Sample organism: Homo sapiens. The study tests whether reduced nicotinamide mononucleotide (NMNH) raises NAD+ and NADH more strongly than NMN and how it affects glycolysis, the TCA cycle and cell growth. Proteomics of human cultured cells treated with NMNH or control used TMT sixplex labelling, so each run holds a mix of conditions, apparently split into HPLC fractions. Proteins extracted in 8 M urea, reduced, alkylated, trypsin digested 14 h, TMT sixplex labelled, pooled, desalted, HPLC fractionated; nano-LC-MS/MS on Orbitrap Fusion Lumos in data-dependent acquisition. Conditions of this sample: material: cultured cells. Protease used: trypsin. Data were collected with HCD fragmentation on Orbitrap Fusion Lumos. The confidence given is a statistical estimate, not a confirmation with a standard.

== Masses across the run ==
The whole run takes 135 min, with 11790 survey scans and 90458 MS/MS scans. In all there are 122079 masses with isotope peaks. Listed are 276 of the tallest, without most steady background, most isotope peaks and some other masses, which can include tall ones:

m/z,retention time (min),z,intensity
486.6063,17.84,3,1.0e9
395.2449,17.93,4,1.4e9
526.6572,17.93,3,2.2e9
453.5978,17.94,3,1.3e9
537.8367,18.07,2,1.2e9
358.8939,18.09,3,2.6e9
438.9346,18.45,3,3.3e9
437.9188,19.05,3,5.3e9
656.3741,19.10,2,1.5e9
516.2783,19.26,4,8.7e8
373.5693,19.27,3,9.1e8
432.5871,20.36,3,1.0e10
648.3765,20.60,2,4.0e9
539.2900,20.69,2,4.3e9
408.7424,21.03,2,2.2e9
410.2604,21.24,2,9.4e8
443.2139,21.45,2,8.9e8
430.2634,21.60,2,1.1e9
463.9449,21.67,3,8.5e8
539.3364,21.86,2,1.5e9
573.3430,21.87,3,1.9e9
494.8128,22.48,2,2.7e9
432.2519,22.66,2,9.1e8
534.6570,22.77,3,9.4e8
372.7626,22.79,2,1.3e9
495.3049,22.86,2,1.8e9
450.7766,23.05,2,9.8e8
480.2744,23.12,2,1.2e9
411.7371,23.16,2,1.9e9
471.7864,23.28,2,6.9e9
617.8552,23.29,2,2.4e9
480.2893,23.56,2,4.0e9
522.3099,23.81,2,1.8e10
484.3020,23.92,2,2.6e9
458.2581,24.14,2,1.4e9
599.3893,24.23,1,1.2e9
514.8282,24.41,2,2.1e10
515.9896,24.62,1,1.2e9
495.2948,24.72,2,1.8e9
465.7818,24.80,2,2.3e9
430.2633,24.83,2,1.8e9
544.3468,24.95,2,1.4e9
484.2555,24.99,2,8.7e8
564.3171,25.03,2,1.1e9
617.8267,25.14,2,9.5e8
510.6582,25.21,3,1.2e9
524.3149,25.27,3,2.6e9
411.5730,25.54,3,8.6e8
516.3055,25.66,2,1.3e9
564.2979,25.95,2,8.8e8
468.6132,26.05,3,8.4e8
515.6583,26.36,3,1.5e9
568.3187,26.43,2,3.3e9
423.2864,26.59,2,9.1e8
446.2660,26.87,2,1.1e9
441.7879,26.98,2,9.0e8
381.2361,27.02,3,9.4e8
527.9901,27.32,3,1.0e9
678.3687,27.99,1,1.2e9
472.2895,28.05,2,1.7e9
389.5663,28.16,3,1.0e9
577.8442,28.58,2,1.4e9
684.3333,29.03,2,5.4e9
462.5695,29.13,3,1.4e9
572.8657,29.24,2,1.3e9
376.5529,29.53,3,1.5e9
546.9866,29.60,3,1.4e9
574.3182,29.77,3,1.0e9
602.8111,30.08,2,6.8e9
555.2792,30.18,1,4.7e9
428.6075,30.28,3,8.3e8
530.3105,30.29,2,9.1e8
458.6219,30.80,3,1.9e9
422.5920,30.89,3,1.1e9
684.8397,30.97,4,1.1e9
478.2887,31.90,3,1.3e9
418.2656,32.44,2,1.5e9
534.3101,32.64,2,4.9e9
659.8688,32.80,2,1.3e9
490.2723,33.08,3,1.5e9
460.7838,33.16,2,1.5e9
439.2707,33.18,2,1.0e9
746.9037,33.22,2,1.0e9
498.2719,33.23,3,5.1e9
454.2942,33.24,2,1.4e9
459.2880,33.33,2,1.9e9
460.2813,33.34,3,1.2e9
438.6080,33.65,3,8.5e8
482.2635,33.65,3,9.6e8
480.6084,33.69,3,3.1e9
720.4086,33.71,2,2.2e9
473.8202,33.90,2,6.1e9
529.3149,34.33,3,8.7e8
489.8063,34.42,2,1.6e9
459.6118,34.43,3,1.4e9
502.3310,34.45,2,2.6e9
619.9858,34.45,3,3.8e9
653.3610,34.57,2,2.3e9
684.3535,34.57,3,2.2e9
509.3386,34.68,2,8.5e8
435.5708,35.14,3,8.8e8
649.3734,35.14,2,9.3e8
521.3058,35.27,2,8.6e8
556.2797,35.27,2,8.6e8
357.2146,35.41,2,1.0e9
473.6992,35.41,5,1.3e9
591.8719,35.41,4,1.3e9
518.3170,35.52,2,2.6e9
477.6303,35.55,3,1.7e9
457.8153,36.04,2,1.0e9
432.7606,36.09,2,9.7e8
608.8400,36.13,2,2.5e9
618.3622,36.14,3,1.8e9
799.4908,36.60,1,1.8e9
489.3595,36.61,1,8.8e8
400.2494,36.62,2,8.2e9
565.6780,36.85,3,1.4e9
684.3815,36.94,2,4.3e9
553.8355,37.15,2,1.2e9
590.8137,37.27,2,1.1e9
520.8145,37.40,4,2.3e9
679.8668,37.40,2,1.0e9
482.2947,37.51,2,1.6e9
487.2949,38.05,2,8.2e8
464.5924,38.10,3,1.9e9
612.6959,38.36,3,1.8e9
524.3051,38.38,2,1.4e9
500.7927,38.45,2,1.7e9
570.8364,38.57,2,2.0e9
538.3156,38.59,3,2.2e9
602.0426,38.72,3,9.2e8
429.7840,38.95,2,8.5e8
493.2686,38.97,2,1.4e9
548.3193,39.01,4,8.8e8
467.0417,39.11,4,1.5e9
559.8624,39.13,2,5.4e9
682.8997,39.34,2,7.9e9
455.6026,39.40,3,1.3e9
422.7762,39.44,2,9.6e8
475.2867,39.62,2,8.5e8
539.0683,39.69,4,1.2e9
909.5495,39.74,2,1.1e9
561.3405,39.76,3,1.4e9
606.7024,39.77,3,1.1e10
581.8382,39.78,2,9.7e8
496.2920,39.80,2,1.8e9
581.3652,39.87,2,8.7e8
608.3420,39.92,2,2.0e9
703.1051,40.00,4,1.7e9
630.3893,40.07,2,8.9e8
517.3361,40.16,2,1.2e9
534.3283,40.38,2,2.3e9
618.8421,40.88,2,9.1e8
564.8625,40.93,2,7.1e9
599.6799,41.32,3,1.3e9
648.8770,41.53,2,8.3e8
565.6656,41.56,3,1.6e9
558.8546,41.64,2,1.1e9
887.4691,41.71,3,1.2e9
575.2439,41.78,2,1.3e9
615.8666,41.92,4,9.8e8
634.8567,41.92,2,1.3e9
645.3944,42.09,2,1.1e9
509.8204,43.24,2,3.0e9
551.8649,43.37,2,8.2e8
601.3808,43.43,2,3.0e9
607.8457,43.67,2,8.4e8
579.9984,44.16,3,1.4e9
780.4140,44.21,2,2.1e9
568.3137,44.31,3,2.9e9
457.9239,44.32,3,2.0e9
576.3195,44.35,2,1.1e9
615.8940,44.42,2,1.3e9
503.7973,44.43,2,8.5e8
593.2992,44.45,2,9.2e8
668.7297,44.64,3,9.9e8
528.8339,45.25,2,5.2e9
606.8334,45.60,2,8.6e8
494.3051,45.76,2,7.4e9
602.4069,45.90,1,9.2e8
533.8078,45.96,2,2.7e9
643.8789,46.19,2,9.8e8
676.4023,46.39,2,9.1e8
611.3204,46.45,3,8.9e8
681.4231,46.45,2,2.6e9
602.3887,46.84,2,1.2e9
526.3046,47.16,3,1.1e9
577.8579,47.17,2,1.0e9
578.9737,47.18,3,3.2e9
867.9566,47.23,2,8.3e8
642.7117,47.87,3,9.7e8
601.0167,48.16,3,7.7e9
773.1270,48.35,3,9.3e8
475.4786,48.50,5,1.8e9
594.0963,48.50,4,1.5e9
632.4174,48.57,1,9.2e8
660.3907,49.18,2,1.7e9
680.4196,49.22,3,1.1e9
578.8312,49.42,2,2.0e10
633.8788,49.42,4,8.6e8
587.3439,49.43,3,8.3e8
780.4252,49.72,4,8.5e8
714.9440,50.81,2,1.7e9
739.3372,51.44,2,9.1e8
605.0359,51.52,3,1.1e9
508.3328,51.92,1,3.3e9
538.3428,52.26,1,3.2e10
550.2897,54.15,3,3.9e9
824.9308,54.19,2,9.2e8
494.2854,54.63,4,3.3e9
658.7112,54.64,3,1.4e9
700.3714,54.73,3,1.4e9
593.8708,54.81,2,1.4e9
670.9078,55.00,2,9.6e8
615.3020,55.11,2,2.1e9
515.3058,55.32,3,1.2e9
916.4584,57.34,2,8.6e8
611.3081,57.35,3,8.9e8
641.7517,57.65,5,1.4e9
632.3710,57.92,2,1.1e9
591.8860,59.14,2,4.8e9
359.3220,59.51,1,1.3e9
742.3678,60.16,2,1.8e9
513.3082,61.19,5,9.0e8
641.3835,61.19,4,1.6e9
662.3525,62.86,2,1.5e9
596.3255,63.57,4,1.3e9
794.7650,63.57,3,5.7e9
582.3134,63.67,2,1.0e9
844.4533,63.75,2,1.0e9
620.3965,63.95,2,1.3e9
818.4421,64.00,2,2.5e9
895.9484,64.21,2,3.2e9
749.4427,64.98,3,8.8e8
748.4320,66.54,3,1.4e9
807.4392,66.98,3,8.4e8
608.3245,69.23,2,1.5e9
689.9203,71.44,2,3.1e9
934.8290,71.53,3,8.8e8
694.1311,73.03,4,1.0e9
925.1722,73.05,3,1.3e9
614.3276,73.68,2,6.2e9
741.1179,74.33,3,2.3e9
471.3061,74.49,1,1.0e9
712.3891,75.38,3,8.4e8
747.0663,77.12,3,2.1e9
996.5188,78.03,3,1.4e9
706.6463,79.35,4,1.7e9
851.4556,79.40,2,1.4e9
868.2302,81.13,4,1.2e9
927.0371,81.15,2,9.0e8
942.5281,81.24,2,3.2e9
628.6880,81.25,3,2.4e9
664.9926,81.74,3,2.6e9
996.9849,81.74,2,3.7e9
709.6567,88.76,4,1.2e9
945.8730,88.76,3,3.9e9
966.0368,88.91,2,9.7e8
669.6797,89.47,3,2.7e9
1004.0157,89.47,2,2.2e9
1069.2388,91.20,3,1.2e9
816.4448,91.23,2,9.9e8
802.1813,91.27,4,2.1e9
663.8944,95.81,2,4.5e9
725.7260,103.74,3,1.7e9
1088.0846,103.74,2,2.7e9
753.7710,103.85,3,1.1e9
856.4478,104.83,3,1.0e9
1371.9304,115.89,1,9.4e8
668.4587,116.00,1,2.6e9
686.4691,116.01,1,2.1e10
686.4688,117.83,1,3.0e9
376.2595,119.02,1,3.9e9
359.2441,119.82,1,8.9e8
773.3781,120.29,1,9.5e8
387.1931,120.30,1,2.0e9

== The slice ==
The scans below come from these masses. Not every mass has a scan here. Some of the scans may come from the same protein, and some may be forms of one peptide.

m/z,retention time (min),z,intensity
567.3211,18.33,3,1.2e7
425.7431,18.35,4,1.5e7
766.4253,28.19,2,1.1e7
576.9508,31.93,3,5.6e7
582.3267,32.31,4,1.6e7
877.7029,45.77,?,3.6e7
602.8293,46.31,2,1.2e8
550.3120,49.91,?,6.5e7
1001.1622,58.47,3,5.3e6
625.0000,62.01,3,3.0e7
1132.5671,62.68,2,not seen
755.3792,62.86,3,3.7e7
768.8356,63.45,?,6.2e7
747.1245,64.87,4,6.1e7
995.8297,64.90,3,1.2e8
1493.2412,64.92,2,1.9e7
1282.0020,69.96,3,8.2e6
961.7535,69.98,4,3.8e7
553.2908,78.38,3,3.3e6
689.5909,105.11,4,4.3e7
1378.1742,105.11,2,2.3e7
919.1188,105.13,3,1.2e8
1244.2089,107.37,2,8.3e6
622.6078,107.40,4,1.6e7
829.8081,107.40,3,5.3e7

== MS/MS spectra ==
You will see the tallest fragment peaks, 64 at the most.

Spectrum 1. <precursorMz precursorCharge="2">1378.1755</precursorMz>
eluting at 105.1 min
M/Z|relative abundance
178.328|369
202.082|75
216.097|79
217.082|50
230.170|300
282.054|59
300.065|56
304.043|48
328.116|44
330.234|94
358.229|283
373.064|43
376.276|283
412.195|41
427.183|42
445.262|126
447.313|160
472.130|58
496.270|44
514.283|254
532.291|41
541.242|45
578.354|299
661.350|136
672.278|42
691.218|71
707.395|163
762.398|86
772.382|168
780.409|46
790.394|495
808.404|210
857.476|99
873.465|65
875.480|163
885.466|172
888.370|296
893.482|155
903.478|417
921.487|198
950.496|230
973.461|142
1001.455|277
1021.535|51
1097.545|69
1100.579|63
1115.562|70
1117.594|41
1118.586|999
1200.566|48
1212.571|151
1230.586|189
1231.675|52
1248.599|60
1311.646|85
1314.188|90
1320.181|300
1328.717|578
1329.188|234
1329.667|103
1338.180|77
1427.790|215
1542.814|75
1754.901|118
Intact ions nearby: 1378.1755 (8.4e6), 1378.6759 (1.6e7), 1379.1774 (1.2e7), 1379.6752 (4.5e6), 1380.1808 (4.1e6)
Identified fragments: 376.276 is y1 +K(+229.16), 447.313 is y2 +A, 578.354 is y3 +M, 707.395 is y4 +E, 893.482 is y5 +W, 950.496 is y6 +G, 1021.535 is y7 +A, 1118.586 is y8 +P, 1231.675 is y9 +L, 1328.717 is y10 +P, 1427.790 is y11 +V, 1542.814 is y12 +D, 1754.901 is y14 +PD, 358.229 is b1 +(+229.16)-Q, 445.262 is b2 +S, 888.370 is b5 +S(+79.97)FE, 1001.455 is b6 +I, 1100.579 is y8-H2O, 514.283 is b3-H3PO4, 661.350 is b4-H3PO4, 790.394 is b5-H3PO4, 903.478 is b6-H3PO4, 1115.562 is b8-H3PO4, 1230.586 is b9-H3PO4, 1329.667 is b10-H3PO4, 330.234 is a1, 973.461 is a6, 1329.188 is precursor-H3PO4²⁺, 328.116 is int(PDD), 412.195 is int(PAGW), 427.183 is int(PDDV), 541.242 is int(PAGWE), 672.278 is int(PAGWEM), 230.170 is cleaved tag
Peptide call: (+229.16)-QSS(+79.97)FEIPDDVPLPAGWEMAK(+229.16) (prob. 0.90)
From: Transcriptional coactivator YAP1 (YAP1, P46937)

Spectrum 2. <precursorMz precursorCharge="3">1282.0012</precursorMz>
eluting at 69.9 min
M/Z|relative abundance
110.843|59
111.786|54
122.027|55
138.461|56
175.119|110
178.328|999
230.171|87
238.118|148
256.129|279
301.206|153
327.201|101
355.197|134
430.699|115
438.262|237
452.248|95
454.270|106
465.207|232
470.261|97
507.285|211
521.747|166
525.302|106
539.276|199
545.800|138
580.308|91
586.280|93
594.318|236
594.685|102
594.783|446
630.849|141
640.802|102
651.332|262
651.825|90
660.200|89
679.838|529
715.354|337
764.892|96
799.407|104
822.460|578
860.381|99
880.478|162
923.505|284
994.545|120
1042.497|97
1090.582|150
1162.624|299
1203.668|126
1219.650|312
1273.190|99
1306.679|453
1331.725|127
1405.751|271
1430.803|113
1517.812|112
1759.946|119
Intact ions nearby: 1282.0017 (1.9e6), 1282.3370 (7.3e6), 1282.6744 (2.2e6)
Identified fragments: 175.119 is y1 +R, 822.460 is y7, 923.505 is y8 +T, 994.545 is y9 +A, 1162.624 is y11 +PA, 1219.650 is y12 +G, 1306.679 is y13 +S, 1405.751 is y14 +V, 1759.946 is y18, 880.478 is y18²⁺, 301.206 is b1 +(+229.16)-A, 438.262 is b2 +H, 525.302 is b3 +S, 860.381 is b6 +S(+79.97)PA, 430.699 is b6²⁺, 594.783 is b9²⁺ +SLQ, 651.332 is b10²⁺ +L, 679.838 is b11²⁺ +G, 715.354 is b12²⁺ +A, 764.892 is b13²⁺ +V, 507.285 is b3-H2O, 594.318 is b4-H3PO4, 465.207 is b7-H2O²⁺, 1042.497 is b8-H2O, 521.747 is b8-H2O²⁺, 1090.582 is b9-H3PO4, 545.800 is b9-H3PO4²⁺, 586.280 is b9-NH3²⁺, 1203.668 is b10-H3PO4, 630.849 is b11-H3PO4²⁺, 1331.725 is b12-H3PO4, 1430.803 is b13-H3PO4, 1517.812 is b14-H3PO4, 799.407 is b14-H2O²⁺, 238.118 is int(PAS-H2O), 256.129 is int(PAS), 355.197 is int(AVSP), 470.261 is int(PGTLT), 230.171 is cleaved tag
Peptide call: (+229.16)-AHSS(+79.97)PASLQLGAVSPGTLTPTGVVSGPAATPTAQHLR (prob. 0.90)
From: Transcriptional coactivator YAP1 (YAP1, P46937)

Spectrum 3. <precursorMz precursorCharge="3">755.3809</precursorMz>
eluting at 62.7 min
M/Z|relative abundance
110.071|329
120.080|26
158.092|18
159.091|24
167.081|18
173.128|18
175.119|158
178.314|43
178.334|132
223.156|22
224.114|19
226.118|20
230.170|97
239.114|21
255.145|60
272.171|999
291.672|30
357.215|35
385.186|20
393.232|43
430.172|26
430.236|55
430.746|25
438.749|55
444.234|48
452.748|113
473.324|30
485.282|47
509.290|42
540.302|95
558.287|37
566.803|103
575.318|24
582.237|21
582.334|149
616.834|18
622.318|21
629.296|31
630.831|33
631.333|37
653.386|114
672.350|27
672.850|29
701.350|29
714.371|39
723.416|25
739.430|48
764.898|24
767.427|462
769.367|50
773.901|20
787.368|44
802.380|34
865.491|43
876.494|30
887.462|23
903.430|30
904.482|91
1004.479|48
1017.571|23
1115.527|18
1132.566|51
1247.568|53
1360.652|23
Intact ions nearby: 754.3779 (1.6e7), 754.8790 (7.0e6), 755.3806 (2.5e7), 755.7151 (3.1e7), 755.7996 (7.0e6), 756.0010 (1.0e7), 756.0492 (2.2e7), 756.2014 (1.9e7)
Identified fragments: 175.119 is y1 +R, 272.171 is y2 +P, 802.380 is y6, 903.430 is y7 +T, 1004.479 is y8 +T, 1247.568 is y10 +DQ, 1360.652 is y11 +I, 393.232 is b1 +(+229.16)-Y, 540.302 is b2 +F, 653.386 is b3 +L, 767.427 is b4 +N, 904.482 is b5 +H, 452.748 is b5²⁺, 1017.571 is b6 +I, 509.290 is b6²⁺, 566.803 is b7²⁺ +D, 630.831 is b8²⁺ +Q, 158.092 is y1-NH3, 255.145 is y2-NH3, 887.462 is b5-NH3, 444.234 is b5-NH3²⁺, 558.287 is b7-NH3²⁺, 622.318 is b8-NH3²⁺, 672.350 is b9-H2O²⁺, 739.430 is a4, 876.494 is a5, 1132.566 is precursor²⁺, 430.172 is int(WQD), 110.071 is imm. H, 120.080 is imm. F, 159.091 is imm. W, 230.170 is cleaved tag, 631.333 is b8²⁺ iso1, 672.850 is b9-H2O²⁺ iso1
Peptide call: (+229.16)-YFLNHIDQTTTWQDPR (prob. 0.99)
From: Transcriptional coactivator YAP1 (YAP1, P46937)

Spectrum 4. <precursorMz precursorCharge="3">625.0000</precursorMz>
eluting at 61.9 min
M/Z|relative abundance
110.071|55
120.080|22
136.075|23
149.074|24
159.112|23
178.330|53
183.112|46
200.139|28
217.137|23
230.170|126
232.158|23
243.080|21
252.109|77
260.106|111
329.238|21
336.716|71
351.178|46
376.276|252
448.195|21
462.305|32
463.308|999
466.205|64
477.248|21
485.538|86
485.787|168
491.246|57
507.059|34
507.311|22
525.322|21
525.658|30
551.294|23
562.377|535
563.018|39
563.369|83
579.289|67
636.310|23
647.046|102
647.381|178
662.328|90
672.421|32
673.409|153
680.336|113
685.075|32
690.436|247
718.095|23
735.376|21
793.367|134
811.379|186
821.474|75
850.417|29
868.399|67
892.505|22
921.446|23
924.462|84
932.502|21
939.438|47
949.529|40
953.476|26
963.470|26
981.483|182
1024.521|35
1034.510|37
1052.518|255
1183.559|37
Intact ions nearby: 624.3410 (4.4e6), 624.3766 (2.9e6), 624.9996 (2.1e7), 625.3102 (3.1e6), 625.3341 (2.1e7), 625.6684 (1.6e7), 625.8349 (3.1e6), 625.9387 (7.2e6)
Identified fragments: 376.276 is y1 +K(+229.16), 463.308 is y2 +S, 232.158 is y2²⁺, 562.377 is y3 +V, 690.436 is y4 +Q, 821.474 is y5 +M, 892.505 is y6 +A, 949.529 is y7 +G, 252.109 is b3 +GGH, 351.178 is b4 +V, 466.205 is b5 +D, 579.289 is b6 +L, 680.336 is b7 +T, 811.379 is b8 +M, 924.462 is b9 +L, 981.483 is b10 +G, 491.246 is b10²⁺, 1052.518 is b11 +A, 1183.559 is b12 +M, 672.421 is y4-H2O, 673.409 is y4-NH3, 336.716 is y4-H2O²⁺, 932.502 is y7-NH3, 448.195 is b5-H2O, 662.328 is b7-H2O, 793.367 is b8-H2O, 963.470 is b10-H2O, 1034.510 is b11-H2O, 551.294 is a6, 1024.521 is a11, 260.106 is int(MQ), 110.071 is imm. H, 230.170 is cleaved tag
Peptide call: GGHVDLTMLGAMQVSK(+229.16) (prob. 0.99)
From: Succinyl-CoA:3-ketoacid coenzyme A transferase 1, mitochondrial (OXCT1, P55809)

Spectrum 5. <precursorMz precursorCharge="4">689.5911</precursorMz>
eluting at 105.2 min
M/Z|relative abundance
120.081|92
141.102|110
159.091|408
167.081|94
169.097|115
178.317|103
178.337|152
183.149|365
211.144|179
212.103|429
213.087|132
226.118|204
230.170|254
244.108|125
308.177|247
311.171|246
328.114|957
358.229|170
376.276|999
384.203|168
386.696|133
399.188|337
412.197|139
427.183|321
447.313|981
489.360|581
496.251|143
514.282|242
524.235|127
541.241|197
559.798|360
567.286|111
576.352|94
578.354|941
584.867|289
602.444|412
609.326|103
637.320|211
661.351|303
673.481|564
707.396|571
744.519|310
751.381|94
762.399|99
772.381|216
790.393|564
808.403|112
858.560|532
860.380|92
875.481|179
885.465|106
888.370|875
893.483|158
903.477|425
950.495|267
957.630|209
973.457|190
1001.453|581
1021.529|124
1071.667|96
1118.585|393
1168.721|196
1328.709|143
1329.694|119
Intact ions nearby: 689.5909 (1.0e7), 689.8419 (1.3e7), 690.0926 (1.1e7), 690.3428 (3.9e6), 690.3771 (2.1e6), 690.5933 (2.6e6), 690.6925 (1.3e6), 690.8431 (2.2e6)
The same neutral mass as scan 1, at another charge and at about the same time. A modification may sit on another residue here, which would move the fragments between the two sites. Shared peaks include scan 1's y1, y2, y3, y4, y5, y6, y7 and y8.
Identified fragments: 376.276 is y1 +K(+229.16), 447.313 is y2 +A, 578.354 is y3 +M, 707.396 is y4 +E, 893.483 is y5 +W, 950.495 is y6 +G, 1021.529 is y7 +A, 1118.585 is y8 +P, 559.798 is y8²⁺, 358.229 is b1 +(+229.16)-Q, 888.370 is b5, 1001.453 is b6 +I, 514.282 is b3-H3PO4, 661.351 is b4-H3PO4, 790.393 is b5-H3PO4, 903.477 is b6-H3PO4, 860.380 is a5, 973.457 is a6, 141.102 is int(PA-CO), 169.097 is int(PA), 183.149 is int(IP-CO), 211.144 is int(IP), 213.087 is int(PD), 226.118 is int(PAG), 244.108 is int(GW), 328.114 is int(PDD), 412.197 is int(PAGW), 427.183 is int(PDDV), 524.235 is int(PDDVP), 541.241 is int(PAGWE), 637.320 is int(PDDVPL), 120.081 is imm. F, 159.091 is imm. W, 230.170 is cleaved tag
Peptide call: (+229.16)-QS(+79.97)SFEIPDDVPLPAGWEMAK(+229.16) (prob. 0.55); (+229.16)-QSS(+79.97)FEIPDDVPLPAGWEMAK(+229.16) (prob. 0.45)
The site of the modification is ambiguous.
From: Transcriptional coactivator YAP1 (YAP1, P46937)

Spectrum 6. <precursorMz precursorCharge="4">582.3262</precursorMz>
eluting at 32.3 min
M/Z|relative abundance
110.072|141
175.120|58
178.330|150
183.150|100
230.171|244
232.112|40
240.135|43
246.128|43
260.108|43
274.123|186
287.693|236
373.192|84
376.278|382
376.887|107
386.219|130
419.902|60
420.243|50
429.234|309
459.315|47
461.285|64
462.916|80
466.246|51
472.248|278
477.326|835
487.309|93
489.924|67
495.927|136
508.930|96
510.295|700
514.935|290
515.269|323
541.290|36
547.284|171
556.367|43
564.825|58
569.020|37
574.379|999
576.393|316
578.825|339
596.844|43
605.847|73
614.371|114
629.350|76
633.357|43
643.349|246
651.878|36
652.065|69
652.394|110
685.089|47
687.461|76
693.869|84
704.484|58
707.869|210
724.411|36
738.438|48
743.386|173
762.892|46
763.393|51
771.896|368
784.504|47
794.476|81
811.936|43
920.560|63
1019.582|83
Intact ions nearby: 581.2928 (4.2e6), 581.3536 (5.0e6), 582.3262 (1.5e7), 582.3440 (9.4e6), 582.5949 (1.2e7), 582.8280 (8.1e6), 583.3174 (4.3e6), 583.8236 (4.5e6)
Identified fragments: 376.278 is y1 +K(+229.16), 477.326 is y2 +T, 574.379 is y3 +P, 287.693 is y3²⁺, 687.461 is y4 +L, 1019.582 is b5, 510.295 is b5²⁺, 578.825 is b6²⁺ +H, 386.219 is b6³⁺, 643.349 is b7²⁺ +E, 429.234 is b7³⁺, 707.869 is b8²⁺ +E, 472.248 is b8³⁺, 743.386 is b9²⁺ +A, 495.927 is b9³⁺, 771.896 is b10²⁺ +G, 514.935 is b10³⁺, 547.284 is b11³⁺ +P, 459.315 is y2-H2O, 556.367 is y3-H2O, 762.892 is b10-H2O²⁺, 110.072 is imm. H, 230.171 is cleaved tag, 515.269 is b10³⁺ iso1, 763.393 is b10-H2O²⁺ iso1
Peptide call: (+229.16)-SK(+229.16)TEDHEEAGPLPTK(+229.16) (prob. 0.99)
From: Transmembrane protein 59 (TMEM59, Q9BXS4)

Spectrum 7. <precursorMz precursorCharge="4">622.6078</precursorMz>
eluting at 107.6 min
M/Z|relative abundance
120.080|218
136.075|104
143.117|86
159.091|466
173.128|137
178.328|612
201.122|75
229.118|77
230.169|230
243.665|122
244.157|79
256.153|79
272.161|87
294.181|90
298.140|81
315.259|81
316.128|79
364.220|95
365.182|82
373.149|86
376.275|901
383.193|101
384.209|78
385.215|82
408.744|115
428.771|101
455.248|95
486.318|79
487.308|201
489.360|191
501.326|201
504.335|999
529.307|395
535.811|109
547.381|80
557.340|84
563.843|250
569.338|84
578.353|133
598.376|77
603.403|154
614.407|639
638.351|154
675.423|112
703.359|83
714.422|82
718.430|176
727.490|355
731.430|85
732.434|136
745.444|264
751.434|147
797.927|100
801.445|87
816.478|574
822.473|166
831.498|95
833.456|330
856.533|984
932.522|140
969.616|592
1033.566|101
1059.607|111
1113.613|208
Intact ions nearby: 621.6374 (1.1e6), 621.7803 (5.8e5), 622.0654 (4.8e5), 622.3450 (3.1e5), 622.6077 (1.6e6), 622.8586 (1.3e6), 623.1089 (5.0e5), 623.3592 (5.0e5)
Identified fragments: 376.275 is y1 +K(+229.16), 504.335 is y2 +Q, 603.403 is y3 +V, 718.430 is y4 +D, 833.456 is y5 +D, 932.522 is y6 +V, 1033.566 is y7 +T, 501.326 is b3 +(+229.16)-GLT, 614.407 is b4 +L, 727.490 is b5 +I, 856.533 is b6 +E, 969.616 is b7 +L, 487.308 is y2-NH3, 244.157 is y2-NH3²⁺, 173.128 is int(TV-CO), 201.122 is int(TV), 272.161 is int(GLT), 316.128 is int(WE), 373.149 is int(WEG), 159.091 is imm. W, 230.169 is cleaved tag
Peptide call: (+229.16)-GLTLIELWEGLTVDDVQK(+229.16) (prob. 0.99)
From: Succinyl-CoA:3-ketoacid coenzyme A transferase 1, mitochondrial (OXCT1, P55809)

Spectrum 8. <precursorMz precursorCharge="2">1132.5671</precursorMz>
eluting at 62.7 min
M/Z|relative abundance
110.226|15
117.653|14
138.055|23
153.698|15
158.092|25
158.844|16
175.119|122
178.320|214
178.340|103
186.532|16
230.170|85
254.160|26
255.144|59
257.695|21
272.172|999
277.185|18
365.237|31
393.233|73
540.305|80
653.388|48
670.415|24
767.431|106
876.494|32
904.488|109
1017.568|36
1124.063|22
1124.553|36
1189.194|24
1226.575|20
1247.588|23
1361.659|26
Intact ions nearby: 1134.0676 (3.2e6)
The same neutral mass as scan 3, at another charge and at about the same time. Recurring here: scan 3's b1, b2, b3, b4, b5, b6, y1 and y2.
Identified fragments: 175.119 is y1 +R, 272.172 is y2 +P, 393.233 is b1 +(+229.16)-Y, 540.305 is b2 +F, 653.388 is b3 +L, 767.431 is b4 +N, 904.488 is b5 +H, 1017.568 is b6 +I, 158.092 is y1-NH3, 254.160 is y2-H2O, 255.144 is y2-NH3, 365.237 is a1, 876.494 is a5, 1124.063 is precursor-NH3²⁺, 230.170 is cleaved tag
Peptide call: (+229.16)-YFLNHIDQTTTWQDPR (prob. 0.99)
From: Transcriptional coactivator YAP1 (YAP1, P46937)

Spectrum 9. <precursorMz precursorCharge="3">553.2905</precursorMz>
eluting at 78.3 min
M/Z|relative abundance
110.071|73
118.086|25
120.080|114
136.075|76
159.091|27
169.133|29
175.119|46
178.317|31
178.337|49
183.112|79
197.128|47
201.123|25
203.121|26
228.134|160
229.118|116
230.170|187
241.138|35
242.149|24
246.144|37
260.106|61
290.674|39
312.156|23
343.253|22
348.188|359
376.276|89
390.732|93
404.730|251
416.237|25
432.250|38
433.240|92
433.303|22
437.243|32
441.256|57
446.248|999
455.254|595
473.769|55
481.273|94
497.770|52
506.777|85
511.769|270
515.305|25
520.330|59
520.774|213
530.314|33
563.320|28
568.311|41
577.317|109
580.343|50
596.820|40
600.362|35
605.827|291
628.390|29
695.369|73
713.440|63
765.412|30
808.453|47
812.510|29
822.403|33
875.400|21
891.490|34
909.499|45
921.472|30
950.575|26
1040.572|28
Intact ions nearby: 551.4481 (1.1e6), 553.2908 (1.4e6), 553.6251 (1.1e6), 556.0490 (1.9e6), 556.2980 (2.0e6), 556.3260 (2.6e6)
Identified fragments: 118.086 is y1 +V, 246.144 is y2 +Q, 481.273 is b3 +(+229.16)-GGH, 241.138 is b3²⁺, 580.343 is b4 +V, 290.674 is b4²⁺, 695.369 is b5 +D, 348.188 is b5²⁺, 808.453 is b6 +L, 404.730 is b6²⁺, 909.499 is b7 +T, 455.254 is b7²⁺, 520.774 is b8²⁺ +M, 577.317 is b9²⁺ +L, 605.827 is b10²⁺ +G, 228.134 is y2-H2O, 229.118 is y2-NH3, 891.490 is b7-H2O, 446.248 is b7-H2O²⁺, 511.769 is b8-H2O²⁺, 568.311 is b9-H2O²⁺, 596.820 is b10-H2O²⁺, 242.149 is int(LGA), 260.106 is int(MQ), 110.071 is imm. H, 230.170 is cleaved tag
Peptide call: (+229.16)-GGHVDLTMLGAMQV (prob. 0.99)
From: Succinyl-CoA:3-ketoacid coenzyme A transferase 1, mitochondrial (OXCT1, P55809)

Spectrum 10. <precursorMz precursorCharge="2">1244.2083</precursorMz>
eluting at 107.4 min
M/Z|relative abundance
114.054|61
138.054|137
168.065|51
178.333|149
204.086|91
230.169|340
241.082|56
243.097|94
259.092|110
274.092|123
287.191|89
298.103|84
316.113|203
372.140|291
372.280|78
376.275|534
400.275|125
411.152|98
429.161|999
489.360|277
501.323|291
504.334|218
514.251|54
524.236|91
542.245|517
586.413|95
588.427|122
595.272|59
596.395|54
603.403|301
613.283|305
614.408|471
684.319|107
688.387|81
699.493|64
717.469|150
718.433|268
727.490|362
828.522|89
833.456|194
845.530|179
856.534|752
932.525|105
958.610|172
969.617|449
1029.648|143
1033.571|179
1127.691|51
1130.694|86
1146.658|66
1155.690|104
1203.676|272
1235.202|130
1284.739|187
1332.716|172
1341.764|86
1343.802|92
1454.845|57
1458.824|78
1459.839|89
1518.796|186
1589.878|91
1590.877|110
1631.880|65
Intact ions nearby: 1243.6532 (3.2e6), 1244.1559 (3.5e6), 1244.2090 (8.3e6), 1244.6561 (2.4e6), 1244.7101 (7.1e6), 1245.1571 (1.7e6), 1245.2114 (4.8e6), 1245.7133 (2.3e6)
Same neutral mass as scan 7, in a different charge state and at about the same time. The peaks in common include scan 7's b7, y1, y2, y3, y4, y5, y6 and y7.
Identified fragments: 376.275 is y1 +K(+229.16), 504.334 is y2 +Q, 603.403 is y3 +V, 718.433 is y4 +D, 833.456 is y5 +D, 932.525 is y6 +V, 1033.571 is y7 +T, 1146.658 is y8 +L, 1203.676 is y9 +G, 1332.716 is y10 +E, 1518.796 is y11 +W, 1631.880 is y12 +L, 287.191 is b1 +(+229.16)-G, 400.275 is b2 +L, 501.323 is b3 +T, 614.408 is b4 +L, 727.490 is b5 +I, 856.534 is b6 +E, 969.617 is b7 +L, 1155.690 is b8 +W, 1284.739 is b9 +E, 1341.764 is b10 +G, 1454.845 is b11 +L, 596.395 is b4-H2O, 372.280 is a2, 586.413 is a4, 699.493 is a5, 1235.202 is precursor-H2O²⁺, 230.169 is cleaved tag
Peptide call: (+229.16)-GLTLIELWEGLTVDDVQK(+229.16) (prob. 0.99)
From: Succinyl-CoA:3-ketoacid coenzyme A transferase 1, mitochondrial (OXCT1, P55809)

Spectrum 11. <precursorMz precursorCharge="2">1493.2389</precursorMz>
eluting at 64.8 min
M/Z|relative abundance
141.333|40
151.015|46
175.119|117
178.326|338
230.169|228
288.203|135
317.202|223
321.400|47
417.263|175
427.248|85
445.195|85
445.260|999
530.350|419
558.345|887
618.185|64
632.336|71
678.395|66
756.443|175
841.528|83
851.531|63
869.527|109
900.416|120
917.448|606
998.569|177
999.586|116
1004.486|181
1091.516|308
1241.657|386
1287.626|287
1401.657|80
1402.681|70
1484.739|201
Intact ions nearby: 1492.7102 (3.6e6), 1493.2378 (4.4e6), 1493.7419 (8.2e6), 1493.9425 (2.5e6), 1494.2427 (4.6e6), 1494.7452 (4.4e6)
Identified fragments: 175.119 is y1 +R, 288.203 is y2 +L, 632.336 is y5 +SQE, 917.448 is y8 +PGM, 1004.486 is y9 +S, 1091.516 is y10 +S, 1287.626 is y12 +PV, 317.202 is b1 +(+229.16)-S, 445.260 is b2 +Q, 558.345 is b3 +L, 756.443 is b5 +PT, 869.527 is b6 +L, 998.569 is b7 +E, 1241.657 is b9 +QD, 900.416 is y8-NH3, 427.248 is b2-H2O, 417.263 is a2, 530.350 is a3, 841.528 is a6, 1484.739 is precursor-NH3²⁺, 230.169 is cleaved tag
Peptide call: (+229.16)-SQLPTLEQDGGTQNPVSSPGMSQELR (prob. 0.99)
From: Transcriptional coactivator YAP1 (YAP1, P46937)

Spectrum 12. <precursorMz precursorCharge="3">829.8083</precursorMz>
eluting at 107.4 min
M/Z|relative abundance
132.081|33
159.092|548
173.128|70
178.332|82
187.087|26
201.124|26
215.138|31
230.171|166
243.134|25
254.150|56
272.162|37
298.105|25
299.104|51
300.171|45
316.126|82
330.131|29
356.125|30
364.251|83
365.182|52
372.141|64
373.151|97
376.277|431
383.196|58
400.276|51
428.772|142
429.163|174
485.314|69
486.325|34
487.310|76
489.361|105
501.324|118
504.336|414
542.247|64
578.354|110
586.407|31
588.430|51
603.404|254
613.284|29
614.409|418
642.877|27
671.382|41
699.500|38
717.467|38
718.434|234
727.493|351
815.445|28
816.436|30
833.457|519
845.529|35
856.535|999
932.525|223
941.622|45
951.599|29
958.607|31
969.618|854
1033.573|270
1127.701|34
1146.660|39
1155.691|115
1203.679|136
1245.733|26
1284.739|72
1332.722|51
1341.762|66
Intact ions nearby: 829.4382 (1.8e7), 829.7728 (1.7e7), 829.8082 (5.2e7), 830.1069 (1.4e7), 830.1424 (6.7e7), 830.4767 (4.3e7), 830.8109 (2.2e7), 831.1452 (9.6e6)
The same neutral mass as scan 7, in a different charge state and at about the same time. Recurring here: scan 7's b7, y1, y2, y3, y4, y5, y6 and y7.
Identified fragments: 376.277 is y1 +K(+229.16), 504.336 is y2 +Q, 603.404 is y3 +V, 718.434 is y4 +D, 833.457 is y5 +D, 932.525 is y6 +V, 1033.573 is y7 +T, 1146.660 is y8 +L, 1203.679 is y9 +G, 1332.722 is y10 +E, 400.276 is b2 +(+229.16)-GL, 501.324 is b3 +T, 614.409 is b4 +L, 727.493 is b5 +I, 856.535 is b6 +E, 969.618 is b7 +L, 1155.691 is b8 +W, 1284.739 is b9 +E, 1341.762 is b10 +G, 486.325 is y2-H2O, 487.310 is y2-NH3, 815.445 is y5-H2O, 951.599 is b7-H2O, 699.500 is a5, 941.622 is a7, 1127.701 is a8, 173.128 is int(TV-CO), 201.124 is int(TV), 215.138 is int(LT), 243.134 is int(IE), 254.150 is int(GLT-H2O), 272.162 is int(GLT), 300.171 is int(LW), 330.131 is int(VDD), 373.151 is int(WEG), 159.092 is imm. W, 230.171 is cleaved tag
Peptide call: (+229.16)-GLTLIELWEGLTVDDVQK(+229.16) (prob. 0.99)
From: Succinyl-CoA:3-ketoacid coenzyme A transferase 1, mitochondrial (OXCT1, P55809)

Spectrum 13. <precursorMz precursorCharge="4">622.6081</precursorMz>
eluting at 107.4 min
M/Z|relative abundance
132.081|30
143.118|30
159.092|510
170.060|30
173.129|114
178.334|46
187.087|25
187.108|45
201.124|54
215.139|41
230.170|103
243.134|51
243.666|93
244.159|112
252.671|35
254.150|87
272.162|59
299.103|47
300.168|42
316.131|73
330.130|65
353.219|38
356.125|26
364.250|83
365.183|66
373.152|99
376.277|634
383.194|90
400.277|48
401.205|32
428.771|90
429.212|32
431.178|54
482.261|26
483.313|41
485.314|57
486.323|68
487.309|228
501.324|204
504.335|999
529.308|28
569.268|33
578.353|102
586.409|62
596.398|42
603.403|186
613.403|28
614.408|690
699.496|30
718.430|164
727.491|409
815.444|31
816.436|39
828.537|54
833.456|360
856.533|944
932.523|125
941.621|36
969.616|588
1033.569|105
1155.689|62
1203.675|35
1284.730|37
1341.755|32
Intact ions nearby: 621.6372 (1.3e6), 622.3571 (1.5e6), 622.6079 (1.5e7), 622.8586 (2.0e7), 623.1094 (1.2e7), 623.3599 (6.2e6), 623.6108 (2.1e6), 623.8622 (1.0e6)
The same neutral mass as scan 12, in a different charge state and at about the same time. Shared peaks include that scan's y1, y2, y3, y4, y5, y6, y7 and y9.
Identified fragments: 376.277 is y1 +K(+229.16), 504.335 is y2 +Q, 252.671 is y2²⁺, 603.403 is y3 +V, 718.430 is y4 +D, 833.456 is y5 +D, 932.523 is y6 +V, 1033.569 is y7 +T, 1203.675 is y9 +GL, 816.436 is y12²⁺ +LWE, 400.277 is b2 +(+229.16)-GL, 501.324 is b3 +T, 614.408 is b4 +L, 727.491 is b5 +I, 856.533 is b6 +E, 969.616 is b7 +L, 1155.689 is b8 +W, 1284.730 is b9 +E, 1341.755 is b10 +G, 486.323 is y2-H2O, 487.309 is y2-NH3, 244.159 is y2-NH3²⁺, 815.444 is y5-H2O, 483.313 is b3-H2O, 596.398 is b4-H2O, 586.409 is a4, 699.496 is a5, 828.537 is a6, 941.621 is a7, 173.129 is int(TV-CO), 201.124 is int(TV), 215.139 is int(LT), 243.134 is int(IE), 254.150 is int(GLT-H2O), 272.162 is int(GLT), 300.168 is int(LW), 316.131 is int(WE), 330.130 is int(VDD), 373.152 is int(WEG), 401.205 is int(EGLT), 429.212 is int(ELW), 431.178 is int(TVDD), 159.092 is imm. W, 230.170 is cleaved tag
Peptide call: (+229.16)-GLTLIELWEGLTVDDVQK(+229.16) (prob. 0.99)
From: Succinyl-CoA:3-ketoacid coenzyme A transferase 1, mitochondrial (OXCT1, P55809)

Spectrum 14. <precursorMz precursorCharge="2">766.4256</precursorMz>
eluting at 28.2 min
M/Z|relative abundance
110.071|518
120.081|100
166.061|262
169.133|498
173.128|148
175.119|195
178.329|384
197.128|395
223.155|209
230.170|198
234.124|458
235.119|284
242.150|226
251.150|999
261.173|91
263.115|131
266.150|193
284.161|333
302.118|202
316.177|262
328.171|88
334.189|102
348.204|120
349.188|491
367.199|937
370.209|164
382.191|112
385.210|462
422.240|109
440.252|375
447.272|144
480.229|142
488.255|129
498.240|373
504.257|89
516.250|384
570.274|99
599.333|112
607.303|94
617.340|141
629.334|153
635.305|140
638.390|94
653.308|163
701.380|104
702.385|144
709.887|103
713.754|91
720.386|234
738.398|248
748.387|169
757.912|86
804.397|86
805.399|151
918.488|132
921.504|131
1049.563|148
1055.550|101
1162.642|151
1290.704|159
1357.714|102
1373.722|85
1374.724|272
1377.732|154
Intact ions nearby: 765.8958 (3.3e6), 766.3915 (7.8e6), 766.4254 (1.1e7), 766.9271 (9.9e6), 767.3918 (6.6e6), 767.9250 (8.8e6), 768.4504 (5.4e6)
Identified fragments: 175.119 is y1 +R, 921.504 is y5, 1049.563 is y6 +Q, 1162.642 is y7 +L, 1290.704 is y8 +Q, 709.887 is y9²⁺ +Q, 242.150 is b2 +LQ, 370.209 is b3 +Q, 757.912 is precursor-NH3²⁺, 230.170 is cleaved tag
Peptide call: LQQLQMEK(+229.16)ER (prob. 0.90)
From: Transcriptional coactivator YAP1 (YAP1, P46937)

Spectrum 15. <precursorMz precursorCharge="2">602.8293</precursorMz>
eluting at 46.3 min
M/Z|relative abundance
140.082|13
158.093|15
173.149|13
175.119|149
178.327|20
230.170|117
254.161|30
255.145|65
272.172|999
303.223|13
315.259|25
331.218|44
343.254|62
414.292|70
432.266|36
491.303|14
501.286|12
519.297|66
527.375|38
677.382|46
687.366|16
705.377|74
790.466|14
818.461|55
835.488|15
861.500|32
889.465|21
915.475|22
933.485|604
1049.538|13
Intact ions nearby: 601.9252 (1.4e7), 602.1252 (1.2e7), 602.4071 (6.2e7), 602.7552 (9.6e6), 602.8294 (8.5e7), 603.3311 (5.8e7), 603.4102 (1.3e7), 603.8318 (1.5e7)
Identified fragments: 175.119 is y1 +R, 272.172 is y2 +P, 331.218 is b1 +(+229.16)-T, 432.266 is b2 +T, 519.297 is b3 +S, 705.377 is b4 +W, 818.461 is b5 +L, 933.485 is b6 +D, 158.093 is y1-NH3, 254.161 is y2-H2O, 255.145 is y2-NH3, 501.286 is b3-H2O, 687.366 is b4-H2O, 915.475 is b6-H2O, 303.223 is a1, 491.303 is a3, 677.382 is a4, 790.466 is a5, 230.170 is cleaved tag
Peptide call: (+229.16)-TTSWLDPR (prob. 0.95)
From: Transcriptional coactivator YAP1 (YAP1, P46937) (or a close relative)

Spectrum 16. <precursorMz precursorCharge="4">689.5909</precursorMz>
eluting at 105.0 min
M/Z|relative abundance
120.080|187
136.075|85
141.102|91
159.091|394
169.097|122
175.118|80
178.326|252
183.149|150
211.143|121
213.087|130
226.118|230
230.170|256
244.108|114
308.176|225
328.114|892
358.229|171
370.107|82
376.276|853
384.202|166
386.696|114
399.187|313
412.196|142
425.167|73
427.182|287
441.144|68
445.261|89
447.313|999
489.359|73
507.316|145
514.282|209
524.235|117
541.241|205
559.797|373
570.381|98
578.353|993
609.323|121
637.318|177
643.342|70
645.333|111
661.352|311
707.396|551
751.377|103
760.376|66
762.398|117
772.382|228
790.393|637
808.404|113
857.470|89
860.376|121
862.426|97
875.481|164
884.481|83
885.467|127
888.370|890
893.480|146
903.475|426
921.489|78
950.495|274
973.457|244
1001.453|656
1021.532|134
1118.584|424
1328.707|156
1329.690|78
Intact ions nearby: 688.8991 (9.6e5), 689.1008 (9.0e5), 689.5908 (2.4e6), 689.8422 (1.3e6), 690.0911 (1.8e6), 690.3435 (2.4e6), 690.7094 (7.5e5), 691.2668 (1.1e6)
Same neutral mass as scan 1, in a different charge state and at about the same time. Recurring here: scan 1's y1, y2, y3, y4, y5, y6, y7 and y8.
Identified fragments: 376.276 is y1 +K(+229.16), 447.313 is y2 +A, 578.353 is y3 +M, 707.396 is y4 +E, 893.480 is y5 +W, 950.495 is y6 +G, 1021.532 is y7 +A, 1118.584 is y8 +P, 559.797 is y8²⁺, 358.229 is b1 +(+229.16)-Q, 445.261 is b2 +S, 888.370 is b5 +S(+79.97)FE, 1001.453 is b6 +I, 514.282 is b3-H3PO4, 661.352 is b4-H3PO4, 790.393 is b5-H3PO4, 903.475 is b6-H3PO4, 860.376 is a5, 973.457 is a6, 141.102 is int(PA-CO), 169.097 is int(PA), 183.149 is int(IP-CO), 211.143 is int(IP), 213.087 is int(PD), 226.118 is int(PAG), 244.108 is int(GW), 328.114 is int(PDD), 412.196 is int(PAGW), 427.182 is int(PDDV), 524.235 is int(PDDVP), 541.241 is int(PAGWE), 637.318 is int(PDDVPL), 120.080 is imm. F, 159.091 is imm. W, 230.170 is cleaved tag
Peptide call: (+229.16)-QSS(+79.97)FEIPDDVPLPAGWEMAK(+229.16) (prob. 0.95)
From: Transcriptional coactivator YAP1 (YAP1, P46937)

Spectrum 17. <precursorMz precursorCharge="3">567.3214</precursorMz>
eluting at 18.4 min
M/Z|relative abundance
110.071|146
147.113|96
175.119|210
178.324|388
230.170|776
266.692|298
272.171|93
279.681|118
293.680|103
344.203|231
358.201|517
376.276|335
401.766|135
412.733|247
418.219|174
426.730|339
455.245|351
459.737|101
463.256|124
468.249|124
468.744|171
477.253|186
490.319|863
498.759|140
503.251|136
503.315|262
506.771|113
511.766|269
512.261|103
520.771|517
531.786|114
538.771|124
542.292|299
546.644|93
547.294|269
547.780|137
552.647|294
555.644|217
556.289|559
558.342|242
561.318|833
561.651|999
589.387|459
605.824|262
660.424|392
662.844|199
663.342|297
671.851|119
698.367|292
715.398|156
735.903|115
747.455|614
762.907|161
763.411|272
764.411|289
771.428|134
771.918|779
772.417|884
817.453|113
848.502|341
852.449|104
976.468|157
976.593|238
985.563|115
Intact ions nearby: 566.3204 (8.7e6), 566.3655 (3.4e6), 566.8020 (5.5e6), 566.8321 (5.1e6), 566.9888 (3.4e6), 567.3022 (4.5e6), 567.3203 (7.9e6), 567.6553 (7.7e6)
Identified fragments: 376.276 is y1 +K(+229.16), 490.319 is y2 +N, 589.387 is y3 +V, 660.424 is y4 +A, 747.455 is y5 +S, 848.502 is y6 +T, 985.563 is y7 +H, 293.680 is b3²⁺ +(+229.16)-ARE, 715.398 is b4 +E, 358.201 is b4²⁺, 852.449 is b5 +H, 426.730 is b5²⁺, 477.253 is b6²⁺ +T, 520.771 is b7²⁺ +S, 556.289 is b8²⁺ +A, 605.824 is b9²⁺ +V, 662.844 is b10²⁺ +N, 698.367 is b4-NH3, 418.219 is b5-NH3²⁺, 468.249 is b6-H2O²⁺, 468.744 is b6-NH3²⁺, 511.766 is b7-H2O²⁺, 512.261 is b7-NH3²⁺, 547.780 is b8-NH3²⁺, 561.318 is precursor-H2O³⁺, 561.651 is precursor-NH3³⁺, 110.071 is imm. H, 230.170 is cleaved tag, 663.342 is b10²⁺ iso1
Peptide call: (+229.16)-AREEHTSAVNK(+229.16) (prob. 0.99)
From: F-box only protein 4 (FBXO4, Q9UKT5)

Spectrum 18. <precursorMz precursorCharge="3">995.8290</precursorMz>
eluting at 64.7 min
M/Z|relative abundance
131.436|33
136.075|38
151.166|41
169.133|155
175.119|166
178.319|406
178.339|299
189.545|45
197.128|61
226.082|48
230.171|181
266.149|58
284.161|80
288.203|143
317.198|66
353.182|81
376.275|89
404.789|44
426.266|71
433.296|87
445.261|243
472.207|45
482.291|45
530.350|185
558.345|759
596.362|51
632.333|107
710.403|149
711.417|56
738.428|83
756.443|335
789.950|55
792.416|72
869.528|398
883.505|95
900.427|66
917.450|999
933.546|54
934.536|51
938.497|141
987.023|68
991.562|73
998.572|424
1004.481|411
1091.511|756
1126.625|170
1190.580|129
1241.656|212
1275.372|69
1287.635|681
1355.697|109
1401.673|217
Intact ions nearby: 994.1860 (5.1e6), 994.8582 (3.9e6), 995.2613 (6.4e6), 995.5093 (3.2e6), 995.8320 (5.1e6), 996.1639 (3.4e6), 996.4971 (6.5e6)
The same neutral mass as scan 11, in a different charge state and at about the same time. Shared peaks include that scan's b9, y1, y2, y5, y8, y9, y10 and y12.
Identified fragments: 175.119 is y1 +R, 288.203 is y2 +L, 632.333 is y5 +SQE, 917.450 is y8 +PGM, 1004.481 is y9 +S, 1091.511 is y10 +S, 1190.580 is y11 +V, 1287.635 is y12 +P, 1401.673 is y13 +N, 317.198 is b1 +(+229.16)-S, 445.261 is b2 +Q, 558.345 is b3 +L, 756.443 is b5 +PT, 869.528 is b6 +L, 998.572 is b7 +E, 1126.625 is b8 +Q, 1241.656 is b9 +D, 1355.697 is b11 +GG, 900.427 is y8-NH3, 738.428 is b5-H2O, 530.350 is a3, 169.133 is int(PV-CO), 197.128 is int(PV), 266.149 is int(PVS-H2O), 284.161 is int(PVS), 230.171 is cleaved tag
Peptide call: (+229.16)-SQLPTLEQDGGTQNPVSSPGMSQELR (prob. 0.99)
From: Transcriptional coactivator YAP1 (YAP1, P46937)

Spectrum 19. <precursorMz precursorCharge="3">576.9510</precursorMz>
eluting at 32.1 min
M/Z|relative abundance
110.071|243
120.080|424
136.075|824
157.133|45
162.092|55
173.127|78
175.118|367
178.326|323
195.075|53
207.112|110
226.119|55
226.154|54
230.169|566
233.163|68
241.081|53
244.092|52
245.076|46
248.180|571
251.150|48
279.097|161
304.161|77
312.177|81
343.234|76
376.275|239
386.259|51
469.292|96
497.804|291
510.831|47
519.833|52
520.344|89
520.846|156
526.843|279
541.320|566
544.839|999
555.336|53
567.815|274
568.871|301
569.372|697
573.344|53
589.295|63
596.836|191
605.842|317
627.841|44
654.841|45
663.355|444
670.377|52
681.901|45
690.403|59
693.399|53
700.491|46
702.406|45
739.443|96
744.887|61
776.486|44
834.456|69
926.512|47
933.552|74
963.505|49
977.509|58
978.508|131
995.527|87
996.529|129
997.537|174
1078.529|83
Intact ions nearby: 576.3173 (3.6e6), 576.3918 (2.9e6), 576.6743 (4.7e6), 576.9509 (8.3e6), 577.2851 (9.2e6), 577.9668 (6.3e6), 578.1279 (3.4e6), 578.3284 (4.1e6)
Identified fragments: -
Peptide call: unassigned

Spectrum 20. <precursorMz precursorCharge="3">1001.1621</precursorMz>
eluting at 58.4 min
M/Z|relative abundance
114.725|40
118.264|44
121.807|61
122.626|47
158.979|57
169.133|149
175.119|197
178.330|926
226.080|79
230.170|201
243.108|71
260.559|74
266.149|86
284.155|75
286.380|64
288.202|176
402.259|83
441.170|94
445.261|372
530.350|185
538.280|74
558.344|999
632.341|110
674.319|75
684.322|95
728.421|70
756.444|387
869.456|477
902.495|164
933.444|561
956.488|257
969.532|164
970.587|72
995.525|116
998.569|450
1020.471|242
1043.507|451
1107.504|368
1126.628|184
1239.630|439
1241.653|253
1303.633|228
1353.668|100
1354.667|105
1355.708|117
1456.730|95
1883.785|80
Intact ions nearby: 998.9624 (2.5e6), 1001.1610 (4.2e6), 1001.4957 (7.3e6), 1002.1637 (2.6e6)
Relative to scan 18, the neutral mass is about 16.00 Da heavier. Recurring here: scan 18's b5, b7, b8, b9, b11, y1, y2 and y5. Moved by the same mass: scan 18's y8 to 933.444, y9 to 1020.471, y10 to 1107.504, y12 to 1303.633.
Identified fragments: 175.119 is y1 +R, 288.202 is y2 +L, 632.341 is y5 +SQE, 933.444 is y8 +PGM(+15.99), 1020.471 is y9 +S, 1107.504 is y10 +S, 1303.633 is y12 +PV, 445.261 is b2 +(+229.16)-SQ, 558.344 is b3 +L, 756.444 is b5 +PT, 998.569 is b7 +LE, 1126.628 is b8 +Q, 1241.653 is b9 +D, 1355.708 is b11 +GG, 1456.730 is b12 +T, 1043.507 is y10-CH4SO, 1239.630 is y12-CH4SO, 1353.668 is y13-CH4SO, 530.350 is a3, 243.108 is int(QN), 684.322 is int(PTLEQD), 230.170 is cleaved tag, 1354.667 is y13-CH4SO iso1
Peptide call: (+229.16)-SQLPTLEQDGGTQNPVSSPGM(+15.99)SQELR (prob. 0.98)
From: Transcriptional coactivator YAP1 (YAP1, P46937)

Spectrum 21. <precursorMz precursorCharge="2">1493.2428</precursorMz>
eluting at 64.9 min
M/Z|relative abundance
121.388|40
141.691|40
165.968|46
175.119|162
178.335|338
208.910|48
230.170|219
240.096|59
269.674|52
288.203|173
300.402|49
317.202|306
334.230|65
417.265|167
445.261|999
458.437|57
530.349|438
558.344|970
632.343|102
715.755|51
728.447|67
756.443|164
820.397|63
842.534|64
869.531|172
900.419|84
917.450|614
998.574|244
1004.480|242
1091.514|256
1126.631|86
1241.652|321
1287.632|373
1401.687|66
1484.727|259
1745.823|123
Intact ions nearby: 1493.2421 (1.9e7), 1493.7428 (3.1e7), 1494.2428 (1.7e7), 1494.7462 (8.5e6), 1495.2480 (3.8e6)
Same neutral mass as scan 18, at another charge and at about the same time. Recurring here: that scan's y1, y2, y5, y8, y9, y10, y12 and y13.
Identified fragments: 175.119 is y1 +R, 288.203 is y2 +L, 632.343 is y5 +SQE, 820.397 is y7 +GM, 917.450 is y8 +P, 1004.480 is y9 +S, 1091.514 is y10 +S, 1287.632 is y12 +PV, 1401.687 is y13 +N, 317.202 is b1 +(+229.16)-S, 445.261 is b2 +Q, 558.344 is b3 +L, 756.443 is b5 +PT, 869.531 is b6 +L, 998.574 is b7 +E, 1126.631 is b8 +Q, 1241.652 is b9 +D, 900.419 is y8-NH3, 417.265 is a2, 530.349 is a3, 728.447 is a5, 1484.727 is precursor-NH3²⁺, 230.170 is cleaved tag
Peptide call: (+229.16)-SQLPTLEQDGGTQNPVSSPGMSQELR (prob. 0.99)
From: Transcriptional coactivator YAP1 (YAP1, P46937)

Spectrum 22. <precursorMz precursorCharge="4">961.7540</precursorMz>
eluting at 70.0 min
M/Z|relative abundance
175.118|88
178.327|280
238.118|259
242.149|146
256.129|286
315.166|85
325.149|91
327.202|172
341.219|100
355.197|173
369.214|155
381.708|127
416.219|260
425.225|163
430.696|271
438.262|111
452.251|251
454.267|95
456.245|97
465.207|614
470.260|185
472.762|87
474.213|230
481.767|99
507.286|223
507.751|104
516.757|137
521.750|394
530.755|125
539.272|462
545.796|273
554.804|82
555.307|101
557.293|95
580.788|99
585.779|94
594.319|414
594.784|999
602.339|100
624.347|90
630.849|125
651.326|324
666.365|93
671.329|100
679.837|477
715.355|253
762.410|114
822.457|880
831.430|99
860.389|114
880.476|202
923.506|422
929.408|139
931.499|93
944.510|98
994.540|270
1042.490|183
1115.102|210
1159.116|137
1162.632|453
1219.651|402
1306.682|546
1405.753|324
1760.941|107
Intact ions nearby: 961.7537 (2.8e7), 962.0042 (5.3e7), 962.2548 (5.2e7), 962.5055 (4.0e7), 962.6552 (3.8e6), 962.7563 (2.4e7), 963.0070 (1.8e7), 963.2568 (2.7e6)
The same neutral mass as scan 2, at another charge and at about the same time. Recurring here: scan 2's y7, y8, y9, y11, y12, y13, y14 and y18²⁺.
Identified fragments: 175.118 is y1 +R, 822.457 is y7, 923.506 is y8 +T, 994.540 is y9 +A, 1162.632 is y11 +PA, 1219.651 is y12 +G, 1306.682 is y13 +S, 1405.753 is y14 +V, 880.476 is y18²⁺, 1115.102 is y23²⁺, 438.262 is b2 +(+229.16)-AH, 860.389 is b6, 430.696 is b6²⁺, 474.213 is b7²⁺ +S, 530.755 is b8²⁺ +L, 594.784 is b9²⁺ +Q, 651.326 is b10²⁺ +L, 679.837 is b11²⁺ +G, 715.355 is b12²⁺ +A, 507.286 is b3-H2O, 594.319 is b4-H3PO4, 762.410 is b6-H3PO4, 381.708 is b6-H3PO4²⁺, 929.408 is b7-H2O, 425.225 is b7-H3PO4²⁺, 465.207 is b7-H2O²⁺, 1042.490 is b8-H2O, 481.767 is b8-H3PO4²⁺, 521.750 is b8-H2O²⁺, 545.796 is b9-H3PO4²⁺, 585.779 is b9-H2O²⁺, 602.339 is b10-H3PO4²⁺, 630.849 is b11-H3PO4²⁺, 671.329 is b11-NH3²⁺, 666.365 is b12-H3PO4²⁺, 238.118 is int(PAS-H2O), 242.149 is int(LQ), 256.129 is int(PAS), 315.166 is int(GAVS), 341.219 is int(LGAV), 355.197 is int(AVSP), 369.214 is int(PASL), 454.267 is int(PTGVV), 470.260 is int(PGTLT)
Peptide call: (+229.16)-AHSS(+79.97)PASLQLGAVSPGTLTPTGVVSGPAATPTAQHLR (prob. 0.50); (+229.16)-AHS(+79.97)SPASLQLGAVSPGTLTPTGVVSGPAATPTAQHLR (prob. 0.45)
The site of the modification is ambiguous.
From: Transcriptional coactivator YAP1 (YAP1, P46937)

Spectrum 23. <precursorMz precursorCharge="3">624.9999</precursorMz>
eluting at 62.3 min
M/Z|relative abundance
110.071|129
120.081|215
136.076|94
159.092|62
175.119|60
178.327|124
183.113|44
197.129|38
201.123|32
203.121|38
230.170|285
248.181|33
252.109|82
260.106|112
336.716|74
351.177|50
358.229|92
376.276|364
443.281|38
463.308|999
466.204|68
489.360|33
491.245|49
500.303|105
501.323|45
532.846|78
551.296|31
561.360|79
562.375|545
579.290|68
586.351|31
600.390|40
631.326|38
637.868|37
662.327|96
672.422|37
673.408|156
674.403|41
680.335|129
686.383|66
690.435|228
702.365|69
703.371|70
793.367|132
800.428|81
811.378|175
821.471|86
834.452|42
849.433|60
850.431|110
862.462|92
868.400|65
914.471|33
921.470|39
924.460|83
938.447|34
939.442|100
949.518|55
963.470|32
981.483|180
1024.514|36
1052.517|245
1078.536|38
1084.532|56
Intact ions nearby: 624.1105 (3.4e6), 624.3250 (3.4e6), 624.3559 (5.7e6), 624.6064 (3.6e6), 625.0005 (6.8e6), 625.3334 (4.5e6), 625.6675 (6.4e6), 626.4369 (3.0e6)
The same precursor as scan 4 and at about the same time. Shared peaks include scan 4's b10, b10²⁺, b11, y1, y2, y3, y4 and y5.
Identified fragments: 376.276 is y1 +K(+229.16), 463.308 is y2 +S, 562.375 is y3 +V, 690.435 is y4 +Q, 821.471 is y5 +M, 252.109 is b3 +GGH, 351.177 is b4 +V, 466.204 is b5 +D, 579.290 is b6 +L, 680.335 is b7 +T, 811.378 is b8 +M, 924.460 is b9 +L, 981.483 is b10 +G, 491.245 is b10²⁺, 1052.517 is b11 +A, 672.422 is y4-H2O, 673.408 is y4-NH3, 336.716 is y4-H2O²⁺, 662.327 is b7-H2O, 793.367 is b8-H2O, 963.470 is b10-H2O, 551.296 is a6, 260.106 is int(MQ), 110.071 is imm. H, 230.170 is cleaved tag
Peptide call: GGHVDLTMLGAMQVSK(+229.16) (prob. 0.99)
From: Succinyl-CoA:3-ketoacid coenzyme A transferase 1, mitochondrial (OXCT1, P55809)

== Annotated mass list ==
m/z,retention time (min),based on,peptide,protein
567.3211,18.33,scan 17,(+229.16)-AREEHTSAVNK(+229.16),FBXO4
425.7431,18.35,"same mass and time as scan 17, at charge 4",(+229.16)-AREEHTSAVNK(+229.16),FBXO4
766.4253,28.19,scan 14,LQQLQMEK(+229.16)ER,YAP1
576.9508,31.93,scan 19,unknown,-
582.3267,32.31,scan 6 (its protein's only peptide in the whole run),(+229.16)-SK(+229.16)TEDHEEAGPLPTK(+229.16),TMEM59 (rests on one peptide)
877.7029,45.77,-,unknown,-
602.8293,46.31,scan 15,(+229.16)-TTSWLDPR,YAP1 (or a close relative)
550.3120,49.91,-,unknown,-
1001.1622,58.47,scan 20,(+229.16)-SQLPTLEQDGGTQNPVSSPGM(+15.99)SQELR,YAP1
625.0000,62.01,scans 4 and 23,GGHVDLTMLGAMQVSK(+229.16),OXCT1
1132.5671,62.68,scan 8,(+229.16)-YFLNHIDQTTTWQDPR,YAP1
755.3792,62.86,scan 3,(+229.16)-YFLNHIDQTTTWQDPR,YAP1
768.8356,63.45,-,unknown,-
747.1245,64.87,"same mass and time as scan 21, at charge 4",(+229.16)-SQLPTLEQDGGTQNPVSSPGMSQELR,YAP1
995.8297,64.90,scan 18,(+229.16)-SQLPTLEQDGGTQNPVSSPGMSQELR,YAP1
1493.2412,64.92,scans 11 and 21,(+229.16)-SQLPTLEQDGGTQNPVSSPGMSQELR,YAP1
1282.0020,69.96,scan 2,(+229.16)-AHSS(+79.97)PASLQLGAVSPGTLTPTGVVSGPAATPTAQHLR,YAP1
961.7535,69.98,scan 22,(+229.16)-AHSS(+79.97)PASLQLGAVSPGTLTPTGVVSGPAATPTAQHLR (site uncertain),YAP1
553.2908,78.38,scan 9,(+229.16)-GGHVDLTMLGAMQV,OXCT1
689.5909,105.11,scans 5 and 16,(+229.16)-QSS(+79.97)FEIPDDVPLPAGWEMAK(+229.16),YAP1
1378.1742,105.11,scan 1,(+229.16)-QSS(+79.97)FEIPDDVPLPAGWEMAK(+229.16),YAP1
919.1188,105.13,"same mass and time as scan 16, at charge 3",(+229.16)-QSS(+79.97)FEIPDDVPLPAGWEMAK(+229.16),YAP1
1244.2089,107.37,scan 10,(+229.16)-GLTLIELWEGLTVDDVQK(+229.16),OXCT1
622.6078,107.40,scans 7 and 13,(+229.16)-GLTLIELWEGLTVDDVQK(+229.16),OXCT1
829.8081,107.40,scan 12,(+229.16)-GLTLIELWEGLTVDDVQK(+229.16),OXCT1

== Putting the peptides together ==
- Scans 1, 2, 3, 5, 8, 11, 14, 15, 16, 18, 20, 21 and 22: 6 peptides of Transcriptional coactivator YAP1 (YAP1, P46937). These scans cover residues 125-181, 188-203, 255-262, 308-317 and 350-375 of its 504 residues. 1 of the peptides could also come from a close relative.
- Scans 4, 7, 9, 10, 12, 13 and 23: 3 peptides of Succinyl-CoA:3-ketoacid coenzyme A transferase 1, mitochondrial (OXCT1, P55809). These scans cover residues 391-406 and 483-500 of its 520 residues.